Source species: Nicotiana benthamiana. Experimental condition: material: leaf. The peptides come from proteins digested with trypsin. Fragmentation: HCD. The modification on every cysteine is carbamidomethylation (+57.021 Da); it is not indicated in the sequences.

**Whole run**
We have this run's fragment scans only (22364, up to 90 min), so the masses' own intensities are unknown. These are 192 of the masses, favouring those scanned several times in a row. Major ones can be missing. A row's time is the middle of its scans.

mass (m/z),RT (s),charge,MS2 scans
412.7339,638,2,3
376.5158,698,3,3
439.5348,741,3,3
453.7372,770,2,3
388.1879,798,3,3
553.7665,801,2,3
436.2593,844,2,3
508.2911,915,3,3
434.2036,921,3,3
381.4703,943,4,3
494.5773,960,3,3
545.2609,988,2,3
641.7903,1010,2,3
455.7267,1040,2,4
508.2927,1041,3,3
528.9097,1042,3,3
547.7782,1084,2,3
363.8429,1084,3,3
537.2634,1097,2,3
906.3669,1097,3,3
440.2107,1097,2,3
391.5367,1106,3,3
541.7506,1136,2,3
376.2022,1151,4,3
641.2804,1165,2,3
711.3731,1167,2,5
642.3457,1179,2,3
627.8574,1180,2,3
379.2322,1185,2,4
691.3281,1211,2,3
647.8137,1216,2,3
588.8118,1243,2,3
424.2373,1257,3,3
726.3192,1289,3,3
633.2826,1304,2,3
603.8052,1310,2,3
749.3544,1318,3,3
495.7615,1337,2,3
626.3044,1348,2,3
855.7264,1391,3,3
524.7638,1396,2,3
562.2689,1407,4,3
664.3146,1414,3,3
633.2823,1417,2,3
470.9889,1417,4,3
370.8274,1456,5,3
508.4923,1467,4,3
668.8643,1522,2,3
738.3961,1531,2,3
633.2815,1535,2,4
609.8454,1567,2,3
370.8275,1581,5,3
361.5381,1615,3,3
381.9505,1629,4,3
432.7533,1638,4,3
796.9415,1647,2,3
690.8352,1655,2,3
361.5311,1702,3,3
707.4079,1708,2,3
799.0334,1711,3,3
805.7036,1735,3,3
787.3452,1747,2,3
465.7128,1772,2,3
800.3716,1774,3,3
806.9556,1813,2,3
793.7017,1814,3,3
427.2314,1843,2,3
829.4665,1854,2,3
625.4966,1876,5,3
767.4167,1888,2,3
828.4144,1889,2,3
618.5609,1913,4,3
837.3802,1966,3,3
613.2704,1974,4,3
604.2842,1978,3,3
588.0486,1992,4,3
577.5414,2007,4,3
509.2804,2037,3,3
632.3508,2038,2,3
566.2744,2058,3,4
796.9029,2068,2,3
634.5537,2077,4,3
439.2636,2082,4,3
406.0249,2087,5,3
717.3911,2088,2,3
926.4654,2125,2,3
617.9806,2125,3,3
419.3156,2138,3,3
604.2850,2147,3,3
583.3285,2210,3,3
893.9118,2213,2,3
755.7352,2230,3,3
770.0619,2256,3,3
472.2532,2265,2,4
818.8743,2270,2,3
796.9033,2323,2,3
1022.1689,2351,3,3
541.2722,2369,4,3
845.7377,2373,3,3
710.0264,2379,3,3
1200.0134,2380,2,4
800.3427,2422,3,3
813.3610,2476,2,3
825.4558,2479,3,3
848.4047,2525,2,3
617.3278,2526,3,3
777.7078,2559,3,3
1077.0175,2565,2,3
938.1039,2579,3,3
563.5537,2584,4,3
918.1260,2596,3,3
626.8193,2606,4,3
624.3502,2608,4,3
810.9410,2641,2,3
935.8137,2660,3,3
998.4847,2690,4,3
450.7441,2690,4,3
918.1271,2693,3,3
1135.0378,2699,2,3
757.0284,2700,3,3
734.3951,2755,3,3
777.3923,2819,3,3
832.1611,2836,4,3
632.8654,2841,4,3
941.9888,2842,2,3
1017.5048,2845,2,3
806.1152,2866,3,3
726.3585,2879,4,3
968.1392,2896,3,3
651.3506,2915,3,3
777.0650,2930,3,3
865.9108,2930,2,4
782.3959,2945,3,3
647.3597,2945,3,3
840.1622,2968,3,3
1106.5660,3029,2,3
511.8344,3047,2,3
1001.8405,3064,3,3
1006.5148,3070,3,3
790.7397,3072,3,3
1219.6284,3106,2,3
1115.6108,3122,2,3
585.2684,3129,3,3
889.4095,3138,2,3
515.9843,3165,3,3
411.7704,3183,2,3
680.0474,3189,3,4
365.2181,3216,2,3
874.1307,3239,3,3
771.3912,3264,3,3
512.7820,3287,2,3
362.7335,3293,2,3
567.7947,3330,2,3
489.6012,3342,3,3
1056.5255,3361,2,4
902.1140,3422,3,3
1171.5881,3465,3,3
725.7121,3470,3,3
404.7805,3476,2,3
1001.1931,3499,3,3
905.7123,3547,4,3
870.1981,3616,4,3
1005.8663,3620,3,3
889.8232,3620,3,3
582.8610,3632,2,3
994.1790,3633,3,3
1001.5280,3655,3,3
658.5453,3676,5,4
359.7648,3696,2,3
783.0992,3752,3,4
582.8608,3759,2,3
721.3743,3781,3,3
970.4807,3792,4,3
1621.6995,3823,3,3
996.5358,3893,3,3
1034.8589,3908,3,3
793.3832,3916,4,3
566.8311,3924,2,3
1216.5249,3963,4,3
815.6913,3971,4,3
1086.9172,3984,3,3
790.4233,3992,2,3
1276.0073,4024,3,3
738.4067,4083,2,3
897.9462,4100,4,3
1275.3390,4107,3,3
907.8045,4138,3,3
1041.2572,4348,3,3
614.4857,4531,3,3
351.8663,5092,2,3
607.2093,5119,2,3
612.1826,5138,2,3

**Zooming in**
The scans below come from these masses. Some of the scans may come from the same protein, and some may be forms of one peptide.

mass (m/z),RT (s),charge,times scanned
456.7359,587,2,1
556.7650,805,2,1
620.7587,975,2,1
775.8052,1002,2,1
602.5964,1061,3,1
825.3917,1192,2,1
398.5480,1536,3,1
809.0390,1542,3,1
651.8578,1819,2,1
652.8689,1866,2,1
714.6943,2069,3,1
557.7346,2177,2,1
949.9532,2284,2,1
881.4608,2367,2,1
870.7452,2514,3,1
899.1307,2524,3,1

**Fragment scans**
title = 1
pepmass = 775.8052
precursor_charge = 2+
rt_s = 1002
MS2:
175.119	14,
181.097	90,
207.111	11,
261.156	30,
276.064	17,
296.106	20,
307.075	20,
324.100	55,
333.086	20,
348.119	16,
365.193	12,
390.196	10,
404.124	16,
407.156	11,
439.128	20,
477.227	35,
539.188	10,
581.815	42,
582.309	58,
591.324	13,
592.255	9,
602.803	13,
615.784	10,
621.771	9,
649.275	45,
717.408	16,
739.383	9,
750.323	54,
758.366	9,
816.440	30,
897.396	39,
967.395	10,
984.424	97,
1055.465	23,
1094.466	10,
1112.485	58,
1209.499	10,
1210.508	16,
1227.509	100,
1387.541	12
Peak annotations: [(261.156, "y2"), (276.064, "int(CD)"), (296.106, "a2"), (324.100, "b2"), (333.086, "int(CDG)"), (390.196, "y3"), (404.124, "int(CDGA)"), (439.128, "b3"), (477.227, "y4"), (592.255, "y5"), (649.275, "y6"), (750.323, "y7"), (897.396, "y8"), (967.395, "y9-NH3"), (984.424, "y9"), (1055.465, "y10"), (1094.466, "y11-H2O"), (1112.485, "y11"), (1209.499, "y12-H2O"), (1227.509, "y12"), (1387.541, "y13")]
Peptide: YCDGASFTGDSENK 0.99
From: Pectin acetylesterase (LOC107795867, A0A1S4ABL6, Nicotiana tabacum)

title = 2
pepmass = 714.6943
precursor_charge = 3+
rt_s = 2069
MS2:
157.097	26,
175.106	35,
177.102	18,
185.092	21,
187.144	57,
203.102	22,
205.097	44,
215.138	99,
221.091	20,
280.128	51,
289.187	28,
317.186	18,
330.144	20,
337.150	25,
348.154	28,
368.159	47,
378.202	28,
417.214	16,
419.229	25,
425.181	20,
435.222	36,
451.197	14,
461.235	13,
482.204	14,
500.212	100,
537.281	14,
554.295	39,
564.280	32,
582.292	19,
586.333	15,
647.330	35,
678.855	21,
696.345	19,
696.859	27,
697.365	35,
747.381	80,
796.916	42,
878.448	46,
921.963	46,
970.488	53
Peak annotations: [(175.106, "a2"), (185.092, "b2-H2O"), (203.102, "b2"), (289.187, "y3"), (330.144, "int(PSY-H2O)"), (348.154, "int(PSY)"), (461.235, "y5"), (647.330, "y18+++"), (747.381, "y14++"), (796.916, "y15++"), (878.448, "y16++"), (921.963, "y17++"), (970.488, "y18++")]
Peptide: TTPSYVGFTDTERLIGDAAK 0.90
From: HSP70 (HSP70, A0A1W5XFS7, Nicotiana benthamiana)

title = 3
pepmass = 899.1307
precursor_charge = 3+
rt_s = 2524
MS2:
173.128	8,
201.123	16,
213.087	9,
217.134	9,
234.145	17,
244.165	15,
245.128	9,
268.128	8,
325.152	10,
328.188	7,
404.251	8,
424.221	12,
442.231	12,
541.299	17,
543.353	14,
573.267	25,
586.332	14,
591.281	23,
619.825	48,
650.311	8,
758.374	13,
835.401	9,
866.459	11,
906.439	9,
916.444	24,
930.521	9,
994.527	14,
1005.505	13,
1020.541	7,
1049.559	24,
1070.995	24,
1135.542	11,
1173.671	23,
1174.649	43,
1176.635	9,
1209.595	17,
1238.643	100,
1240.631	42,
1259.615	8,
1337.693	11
Peak annotations: [(234.145, "y2"), (404.251, "y4"), (442.231, "int(PGSTV)"), (541.299, "int(PGSTVV)"), (573.267, "b6-H2O"), (591.281, "b6"), (619.825, "y11++"), (916.444, "b9"), (994.527, "y9"), (1174.649, "y11-CH4SO"), (1238.643, "y11")]
Peptide: ASPTSFPDIPGSTVVPFTTM(ox)QIAVSK picked at isotope +1 0.90
From: Dihydrolipoamide acetyltransferase component of pyruvate dehydrogenase complex (LOC104229812, A0A1U7WQG3, Nicotiana sylvestris)

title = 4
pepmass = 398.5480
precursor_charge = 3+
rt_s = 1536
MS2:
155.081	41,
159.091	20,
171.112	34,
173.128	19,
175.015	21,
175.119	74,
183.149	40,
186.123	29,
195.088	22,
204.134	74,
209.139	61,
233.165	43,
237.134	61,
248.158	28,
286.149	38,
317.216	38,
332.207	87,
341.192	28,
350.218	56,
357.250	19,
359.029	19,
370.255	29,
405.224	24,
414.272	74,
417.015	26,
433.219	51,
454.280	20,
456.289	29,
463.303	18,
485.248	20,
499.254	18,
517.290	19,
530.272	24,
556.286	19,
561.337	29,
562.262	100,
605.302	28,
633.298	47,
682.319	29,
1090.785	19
Peak annotations: [(286.149, "b2"), (357.250, "y3"), (405.224, "a3"), (414.272, "y4"), (433.219, "b3"), (561.337, "y5"), (562.262, "b4"), (605.302, "a5"), (633.298, "b5")]
Peptide: REFEAFGPIK 0.99
From: U1 small nuclear ribonucleoprotein 70 kDa (LOC104228336, A0A1U7WWM7, Nicotiana sylvestris)

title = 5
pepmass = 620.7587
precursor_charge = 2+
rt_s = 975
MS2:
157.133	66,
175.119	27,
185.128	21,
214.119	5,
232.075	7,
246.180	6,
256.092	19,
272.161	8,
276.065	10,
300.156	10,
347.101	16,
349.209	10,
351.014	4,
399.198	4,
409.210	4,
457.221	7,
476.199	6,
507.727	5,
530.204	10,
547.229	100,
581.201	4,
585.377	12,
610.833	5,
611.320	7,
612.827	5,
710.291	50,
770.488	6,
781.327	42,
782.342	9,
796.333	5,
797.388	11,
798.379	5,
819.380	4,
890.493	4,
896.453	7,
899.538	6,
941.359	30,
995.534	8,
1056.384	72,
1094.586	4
Peak annotations: [(157.133, "a2"), (175.119, "y1"), (185.128, "b2"), (232.075, "int(CA)"), (272.161, "a3"), (276.065, "int(DC)"), (300.156, "b3"), (347.101, "int(DCA)"), (530.204, "y4-NH3"), (547.229, "y4"), (710.291, "y5"), (781.327, "y6"), (941.359, "y7"), (1056.384, "y8")]
Peptide: AIDCAYPCDR 0.99
From: Pectin acetylesterase (LOC107795867, A0A1S4ABL6, Nicotiana tabacum)

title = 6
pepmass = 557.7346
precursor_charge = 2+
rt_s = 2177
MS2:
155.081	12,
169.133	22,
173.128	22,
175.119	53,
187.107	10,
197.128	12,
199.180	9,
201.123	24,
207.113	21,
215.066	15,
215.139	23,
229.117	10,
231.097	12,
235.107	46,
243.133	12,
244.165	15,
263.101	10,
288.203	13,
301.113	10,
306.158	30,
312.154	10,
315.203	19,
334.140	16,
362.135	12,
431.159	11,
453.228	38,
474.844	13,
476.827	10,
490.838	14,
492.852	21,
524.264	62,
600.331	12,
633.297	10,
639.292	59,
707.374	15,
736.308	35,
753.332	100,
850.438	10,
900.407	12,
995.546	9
Peak annotations: [(175.119, "y1"), (215.066, "b2"), (235.107, "int(DF-CO)"), (263.101, "int(DF)"), (301.113, "int(NDA)"), (306.158, "y2"), (334.140, "a3"), (362.135, "b3"), (453.228, "y3"), (524.264, "y4"), (639.292, "y5"), (736.308, "y6-NH3"), (753.332, "y6"), (900.407, "y7")]
Peptide: (ac)-GDFNDAFMR 0.99
From: U1 small nuclear ribonucleoprotein 70 kDa (LOC104228336, A0A1U7WWM7, Nicotiana sylvestris)

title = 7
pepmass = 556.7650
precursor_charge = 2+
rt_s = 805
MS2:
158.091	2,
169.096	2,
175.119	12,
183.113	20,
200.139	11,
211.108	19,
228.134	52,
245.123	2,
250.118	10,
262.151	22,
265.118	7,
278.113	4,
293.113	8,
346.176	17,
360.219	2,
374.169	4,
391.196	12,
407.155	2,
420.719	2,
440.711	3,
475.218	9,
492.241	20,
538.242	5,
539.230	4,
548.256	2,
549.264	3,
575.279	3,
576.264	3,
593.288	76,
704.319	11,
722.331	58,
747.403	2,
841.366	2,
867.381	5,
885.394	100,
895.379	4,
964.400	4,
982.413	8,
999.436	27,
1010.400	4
Peak annotations: [(158.091, "y1-NH3"), (175.119, "y1"), (200.139, "a2"), (211.108, "b2-NH3"), (228.134, "b2"), (245.123, "y2-NH3"), (250.118, "int(NY-CO)"), (262.151, "y2"), (265.118, "int(YE-CO)"), (278.113, "int(NY)"), (293.113, "int(YE)"), (374.169, "b3-NH3"), (391.196, "b3"), (407.155, "int(NYE)"), (475.218, "y4-NH3"), (492.241, "y4"), (548.256, "prec-NH3++"), (575.279, "y5-H2O"), (576.264, "y5-NH3"), (593.288, "y5"), (704.319, "b6-H2O"), (722.331, "b6"), (867.381, "y7-H2O"), (885.394, "y7"), (982.413, "y8-NH3"), (999.436, "y8")]
Peptide: LNYETTESR 0.99
From: U1 small nuclear ribonucleoprotein 70 kDa (LOC104228336, A0A1U7WWM7, Nicotiana sylvestris)

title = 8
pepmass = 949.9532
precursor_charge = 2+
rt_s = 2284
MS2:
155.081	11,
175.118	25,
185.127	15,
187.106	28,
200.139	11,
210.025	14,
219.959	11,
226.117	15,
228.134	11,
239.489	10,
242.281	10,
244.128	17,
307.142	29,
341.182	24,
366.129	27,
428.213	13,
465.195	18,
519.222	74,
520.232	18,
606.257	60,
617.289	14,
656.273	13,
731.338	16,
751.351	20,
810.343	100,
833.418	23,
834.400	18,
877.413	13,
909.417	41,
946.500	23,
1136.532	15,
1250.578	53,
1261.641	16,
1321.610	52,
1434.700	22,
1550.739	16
Peak annotations: [(185.127, "int(LA)"), (187.106, "b2"), (200.139, "int(NL-CO)"), (228.134, "int(NL)"), (244.128, "int(DK)"), (307.142, "y2"), (341.182, "int(PDK)"), (366.129, "int(SYD)"), (428.213, "int(SPDK)"), (465.195, "b4"), (519.222, "y4"), (606.257, "y5"), (617.289, "y11-NH3++"), (810.343, "y7"), (877.413, "b8"), (909.417, "y8"), (1136.532, "y10"), (1250.578, "y11"), (1321.610, "y12"), (1434.700, "y13")]
Peptide: VSYDLANNLVGFSPDKC 0.99
From: Protein ASPARTIC PROTEASE IN GUARD CELL 1 (LOC104244949, A0A1U7Y3R8, Nicotiana sylvestris)

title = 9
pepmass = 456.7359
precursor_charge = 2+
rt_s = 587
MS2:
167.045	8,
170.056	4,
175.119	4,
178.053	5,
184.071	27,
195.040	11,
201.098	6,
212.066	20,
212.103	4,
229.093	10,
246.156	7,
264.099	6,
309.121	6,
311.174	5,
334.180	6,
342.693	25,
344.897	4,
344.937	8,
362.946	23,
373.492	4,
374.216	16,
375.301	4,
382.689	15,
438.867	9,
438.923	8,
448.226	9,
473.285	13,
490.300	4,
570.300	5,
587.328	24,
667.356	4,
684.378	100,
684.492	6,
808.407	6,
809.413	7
Peak annotations: [(175.119, "y1"), (201.098, "a2"), (212.066, "b2-NH3"), (212.103, "int(NP)"), (229.093, "b2"), (246.156, "y2"), (309.121, "b3-NH3"), (311.174, "int(PNV)"), (334.180, "y6-NH3++"), (342.693, "y6++"), (374.216, "y3"), (448.226, "prec-NH3++"), (473.285, "y4"), (570.300, "y5-NH3"), (587.328, "y5"), (667.356, "y6-NH3"), (684.378, "y6")]
Peptide: NNPNVQAR 0.99
From: U1 small nuclear ribonucleoprotein 70 kDa (LOC104228336, A0A1U7WWM7, Nicotiana sylvestris)

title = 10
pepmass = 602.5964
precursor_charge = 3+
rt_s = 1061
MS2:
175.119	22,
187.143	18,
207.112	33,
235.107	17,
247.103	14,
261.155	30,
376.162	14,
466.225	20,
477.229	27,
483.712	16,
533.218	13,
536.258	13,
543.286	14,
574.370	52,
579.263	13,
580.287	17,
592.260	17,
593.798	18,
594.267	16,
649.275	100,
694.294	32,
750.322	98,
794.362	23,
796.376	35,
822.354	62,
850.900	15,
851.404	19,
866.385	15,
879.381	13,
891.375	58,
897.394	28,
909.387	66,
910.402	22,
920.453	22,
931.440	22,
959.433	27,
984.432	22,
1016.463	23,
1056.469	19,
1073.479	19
Against scan 1, this peptide measures about 255.17 Da heavier. The peaks in common include that scan's y2, y4, y5, y6, y7, y8 and y9. Moved by the same mass: scan 1's b2 to 579.263 (b4 here), b3 to 694.294 (b5 here).
Peak annotations: [(207.112, "int(SF-CO)"), (235.107, "int(SF)"), (261.155, "y2"), (376.162, "b6++"), (477.229, "y4"), (483.712, "y9-H2O++"), (579.263, "b4"), (592.260, "y5"), (649.275, "y6"), (694.294, "b5"), (750.322, "y7"), (794.362, "a7"), (822.354, "b7"), (879.381, "y8-H2O"), (891.375, "b8-H2O"), (897.394, "y8"), (909.387, "b8"), (984.432, "y9"), (1056.469, "b9")]
Peptide: VRYCDGASFTGDSENK 0.99
From: Pectin acetylesterase (LOC107795867, A0A1S4ABL6, Nicotiana tabacum)

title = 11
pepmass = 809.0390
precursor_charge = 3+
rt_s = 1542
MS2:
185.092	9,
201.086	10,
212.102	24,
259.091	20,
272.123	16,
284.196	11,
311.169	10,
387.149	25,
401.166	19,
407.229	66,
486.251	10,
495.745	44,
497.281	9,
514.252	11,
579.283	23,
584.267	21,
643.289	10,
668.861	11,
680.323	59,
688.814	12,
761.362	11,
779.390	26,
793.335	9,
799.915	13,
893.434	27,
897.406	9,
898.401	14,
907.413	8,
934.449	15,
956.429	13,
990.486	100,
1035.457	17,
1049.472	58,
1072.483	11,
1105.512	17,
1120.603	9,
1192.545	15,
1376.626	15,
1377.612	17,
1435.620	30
Peak annotations: [(185.092, "int(PS)"), (201.086, "int(AE)"), (212.102, "int(PN)"), (259.091, "int(EE)"), (272.123, "b3"), (311.169, "int(PNV)"), (387.149, "int(DPSS)"), (401.166, "b4"), (407.229, "y3"), (486.251, "a5"), (495.745, "y9++"), (514.252, "b5"), (584.267, "int(PNVTGD)"), (643.289, "b6"), (680.323, "y6"), (688.814, "y13++"), (779.390, "y7"), (893.434, "y8"), (934.449, "b8"), (956.429, "y17++"), (990.486, "y9"), (1049.472, "b9"), (1105.512, "y10"), (1192.545, "y11"), (1376.626, "y13"), (1435.620, "b13")]
Peptide: AAEELEKYDPSSDPNVTGDPYK 0.99
From: U1 small nuclear ribonucleoprotein 70 kDa (LOC104228336, A0A1U7WWM7, Nicotiana sylvestris)

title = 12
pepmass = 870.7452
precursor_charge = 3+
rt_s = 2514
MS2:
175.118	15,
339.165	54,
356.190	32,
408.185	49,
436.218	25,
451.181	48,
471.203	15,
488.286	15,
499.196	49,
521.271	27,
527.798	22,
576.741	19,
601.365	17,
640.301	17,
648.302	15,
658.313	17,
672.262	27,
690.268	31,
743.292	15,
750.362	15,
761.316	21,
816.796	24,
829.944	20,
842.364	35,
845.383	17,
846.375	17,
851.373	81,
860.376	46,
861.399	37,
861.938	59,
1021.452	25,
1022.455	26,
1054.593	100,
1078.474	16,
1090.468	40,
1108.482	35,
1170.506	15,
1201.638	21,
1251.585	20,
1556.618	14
Peak annotations: [(488.286, "y4"), (499.196, "b9-NH3++"), (527.798, "y9++"), (601.365, "y5"), (1054.593, "y9"), (1201.638, "y10")]
Peptide: TCTNHLDATSCFFPENLINNIK picked at isotope +1 0.55
From: Pectin acetylesterase (LOC107795867, A0A1S4ABL6, Nicotiana tabacum), if the peptide is right

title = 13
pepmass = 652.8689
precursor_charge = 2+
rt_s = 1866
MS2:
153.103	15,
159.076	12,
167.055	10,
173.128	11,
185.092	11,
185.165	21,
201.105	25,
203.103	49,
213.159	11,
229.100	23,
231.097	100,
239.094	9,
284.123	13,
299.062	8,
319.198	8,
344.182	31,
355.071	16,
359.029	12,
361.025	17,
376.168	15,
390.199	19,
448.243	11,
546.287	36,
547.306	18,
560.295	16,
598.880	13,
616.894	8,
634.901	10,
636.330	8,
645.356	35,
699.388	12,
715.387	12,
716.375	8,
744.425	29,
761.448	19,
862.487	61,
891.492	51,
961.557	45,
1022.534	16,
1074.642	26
Peak annotations: [(185.165, "int(IV-CO)"), (203.103, "a2"), (213.159, "int(IV)"), (231.097, "b2"), (319.198, "y3"), (344.182, "b3"), (448.243, "y4"), (547.306, "y5"), (761.448, "y7"), (862.487, "y8"), (961.557, "y9"), (1074.642, "y10")]
Peptide: TEIVTTLVEATK 0.99
From: Myosin IB heavy chain (LOC104243417, A0A1U7XY44, Nicotiana sylvestris)
Probably mixed in: DAPMFVVGVNEK/2 at m/z 653.33, with b3 284.123, y3 390.199, y5 546.287, y6 645.356, y7 744.425, y8 891.492, y9 1022.534

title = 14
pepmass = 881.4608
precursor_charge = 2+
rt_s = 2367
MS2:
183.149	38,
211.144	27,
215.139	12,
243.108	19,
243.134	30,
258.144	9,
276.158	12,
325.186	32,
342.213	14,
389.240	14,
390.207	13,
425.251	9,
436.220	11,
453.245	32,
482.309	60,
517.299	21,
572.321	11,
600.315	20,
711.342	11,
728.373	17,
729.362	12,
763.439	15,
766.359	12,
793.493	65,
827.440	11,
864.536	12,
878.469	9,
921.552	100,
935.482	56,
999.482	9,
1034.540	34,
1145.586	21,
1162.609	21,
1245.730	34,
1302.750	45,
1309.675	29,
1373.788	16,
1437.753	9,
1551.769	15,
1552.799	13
Peak annotations: [(183.149, "a2"), (211.144, "b2"), (215.139, "int(LE-CO)"), (243.108, "int(NQ)"), (243.134, "int(LE)"), (258.144, "y2-H2O"), (276.158, "y2"), (325.186, "b3"), (389.240, "y3"), (425.251, "a4"), (436.220, "b4-NH3"), (453.245, "b4"), (517.299, "y4"), (572.321, "a5"), (600.315, "b5"), (711.342, "b6-NH3"), (728.373, "b6"), (763.439, "y6"), (827.440, "b7"), (878.469, "y7"), (935.482, "y8"), (999.482, "b9"), (1034.540, "y9"), (1145.586, "y10-NH3"), (1162.609, "y10"), (1309.675, "y11"), (1437.753, "y12"), (1551.769, "y13")]
Peptide: PLNQFQVGDFVQLEK 0.99
From: Small ribosomal subunit protein uS17c (LOC107815349, A0A1S4C661, Nicotiana tabacum)

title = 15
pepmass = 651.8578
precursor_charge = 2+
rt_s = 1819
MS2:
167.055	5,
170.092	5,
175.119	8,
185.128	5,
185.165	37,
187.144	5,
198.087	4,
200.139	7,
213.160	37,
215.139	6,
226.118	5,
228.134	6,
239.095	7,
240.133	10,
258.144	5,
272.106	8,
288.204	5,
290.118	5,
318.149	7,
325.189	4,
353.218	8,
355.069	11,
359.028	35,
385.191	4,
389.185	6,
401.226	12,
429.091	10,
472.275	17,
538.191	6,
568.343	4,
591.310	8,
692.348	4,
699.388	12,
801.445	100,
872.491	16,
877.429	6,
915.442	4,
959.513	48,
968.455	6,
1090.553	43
Peak annotations: [(175.119, "y1"), (185.165, "a2"), (213.160, "b2"), (272.106, "int(MSA-H2O)"), (288.204, "y2"), (290.118, "int(MSA)"), (401.226, "y7++"), (591.310, "y5"), (801.445, "y7"), (872.491, "y8"), (959.513, "y9"), (1090.553, "y10")]
Peptide: VLMSAPLSSELR 0.99
From: 60S ribosomal protein L26-1-like (LOC104247637, A0A1U7YD17, Nicotiana sylvestris)

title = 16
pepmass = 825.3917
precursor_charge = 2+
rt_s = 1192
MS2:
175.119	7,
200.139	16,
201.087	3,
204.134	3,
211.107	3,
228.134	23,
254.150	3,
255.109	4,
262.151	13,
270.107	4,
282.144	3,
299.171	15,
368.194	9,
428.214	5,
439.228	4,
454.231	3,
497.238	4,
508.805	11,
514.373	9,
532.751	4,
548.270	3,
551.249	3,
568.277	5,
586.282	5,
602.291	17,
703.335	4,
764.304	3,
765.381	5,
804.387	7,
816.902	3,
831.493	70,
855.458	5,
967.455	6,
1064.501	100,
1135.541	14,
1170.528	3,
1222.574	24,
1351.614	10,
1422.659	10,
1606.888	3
Peak annotations: [(175.119, "y1"), (200.139, "a2"), (201.087, "int(AE)"), (211.107, "b2-NH3"), (228.134, "b2"), (262.151, "y2"), (282.144, "b3-NH3"), (299.171, "b3"), (428.214, "b4"), (497.238, "b5-H2O"), (532.751, "y9++"), (568.277, "y10++"), (586.282, "b6"), (602.291, "y5"), (703.335, "y6"), (804.387, "y7"), (967.455, "y8"), (1064.501, "y9"), (1135.541, "y10"), (1222.574, "y11"), (1351.614, "y12"), (1422.659, "y13")]
Peptide: NLAESAPYTTPQDSR 0.99
From: Apoptosis inhibitor 5-like protein API5 (LOC107806724, A0A1S4BC20, Nicotiana tabacum)

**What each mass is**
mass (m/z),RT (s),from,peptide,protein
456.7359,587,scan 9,NNPNVQAR,U1 small nuclear ribonucleoprotein 70 kDa (A0A1U7WWM7)
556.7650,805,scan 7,LNYETTESR,U1 small nuclear ribonucleoprotein 70 kDa (A0A1U7WWM7)
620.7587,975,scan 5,AIDCAYPCDR,Pectin acetylesterase (A0A1S4ABL6)
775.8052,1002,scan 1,YCDGASFTGDSENK,Pectin acetylesterase (A0A1S4ABL6)
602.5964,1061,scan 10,VRYCDGASFTGDSENK,Pectin acetylesterase (A0A1S4ABL6)
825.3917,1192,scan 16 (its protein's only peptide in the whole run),NLAESAPYTTPQDSR,Apoptosis inhibitor 5-like protein API5 (A0A1S4BC20) (rests on one peptide)
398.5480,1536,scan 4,REFEAFGPIK,U1 small nuclear ribonucleoprotein 70 kDa (A0A1U7WWM7)
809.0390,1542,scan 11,AAEELEKYDPSSDPNVTGDPYK,U1 small nuclear ribonucleoprotein 70 kDa (A0A1U7WWM7)
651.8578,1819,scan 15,VLMSAPLSSELR,60S ribosomal protein L26-1-like (A0A1U7YD17)
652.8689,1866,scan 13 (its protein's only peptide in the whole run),TEIVTTLVEATK,Myosin IB heavy chain (A0A1U7XY44) (rests on one peptide)
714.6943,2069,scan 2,TTPSYVGFTDTERLIGDAAK,HSP70
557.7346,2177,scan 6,(ac)-GDFNDAFMR,U1 small nuclear ribonucleoprotein 70 kDa (A0A1U7WWM7)
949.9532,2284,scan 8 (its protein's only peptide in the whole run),VSYDLANNLVGFSPDKC,Protein ASPARTIC PROTEASE IN GUARD CELL 1 (A0A1U7Y3R8) (rests on one peptide)
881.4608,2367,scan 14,PLNQFQVGDFVQLEK,Small ribosomal subunit protein uS17c (A0A1S4C661)
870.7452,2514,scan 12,TCTNHLDATSCFFPENLINNIK picked at isotope +1 (uncertain),"Pectin acetylesterase (A0A1S4ABL6), if the peptide is right"
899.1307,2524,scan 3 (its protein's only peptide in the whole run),ASPTSFPDIPGSTVVPFTTM(ox)QIAVSK picked at isotope +1,Dihydrolipoamide acetyltransferase component of pyruvate dehydrogenase complex (A0A1U7WQG3) (rests on one peptide)

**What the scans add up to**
- Scans 1, 5 and 10: 3 peptides of Pectin acetylesterase (LOC107795867, A0A1S4ABL6, Nicotiana tabacum). These scans cover residues 152-167 and 404-413 of its 421 residues. Scan 12 may belong here too.
- Scans 4, 6, 7, 9 and 11: 5 peptides of U1 small nuclear ribonucleoprotein 70 kDa (LOC104228336, A0A1U7WWM7, Nicotiana sylvestris). These scans cover residues 2-18, 116-137, 144-152 and 155-164 of its 473 residues.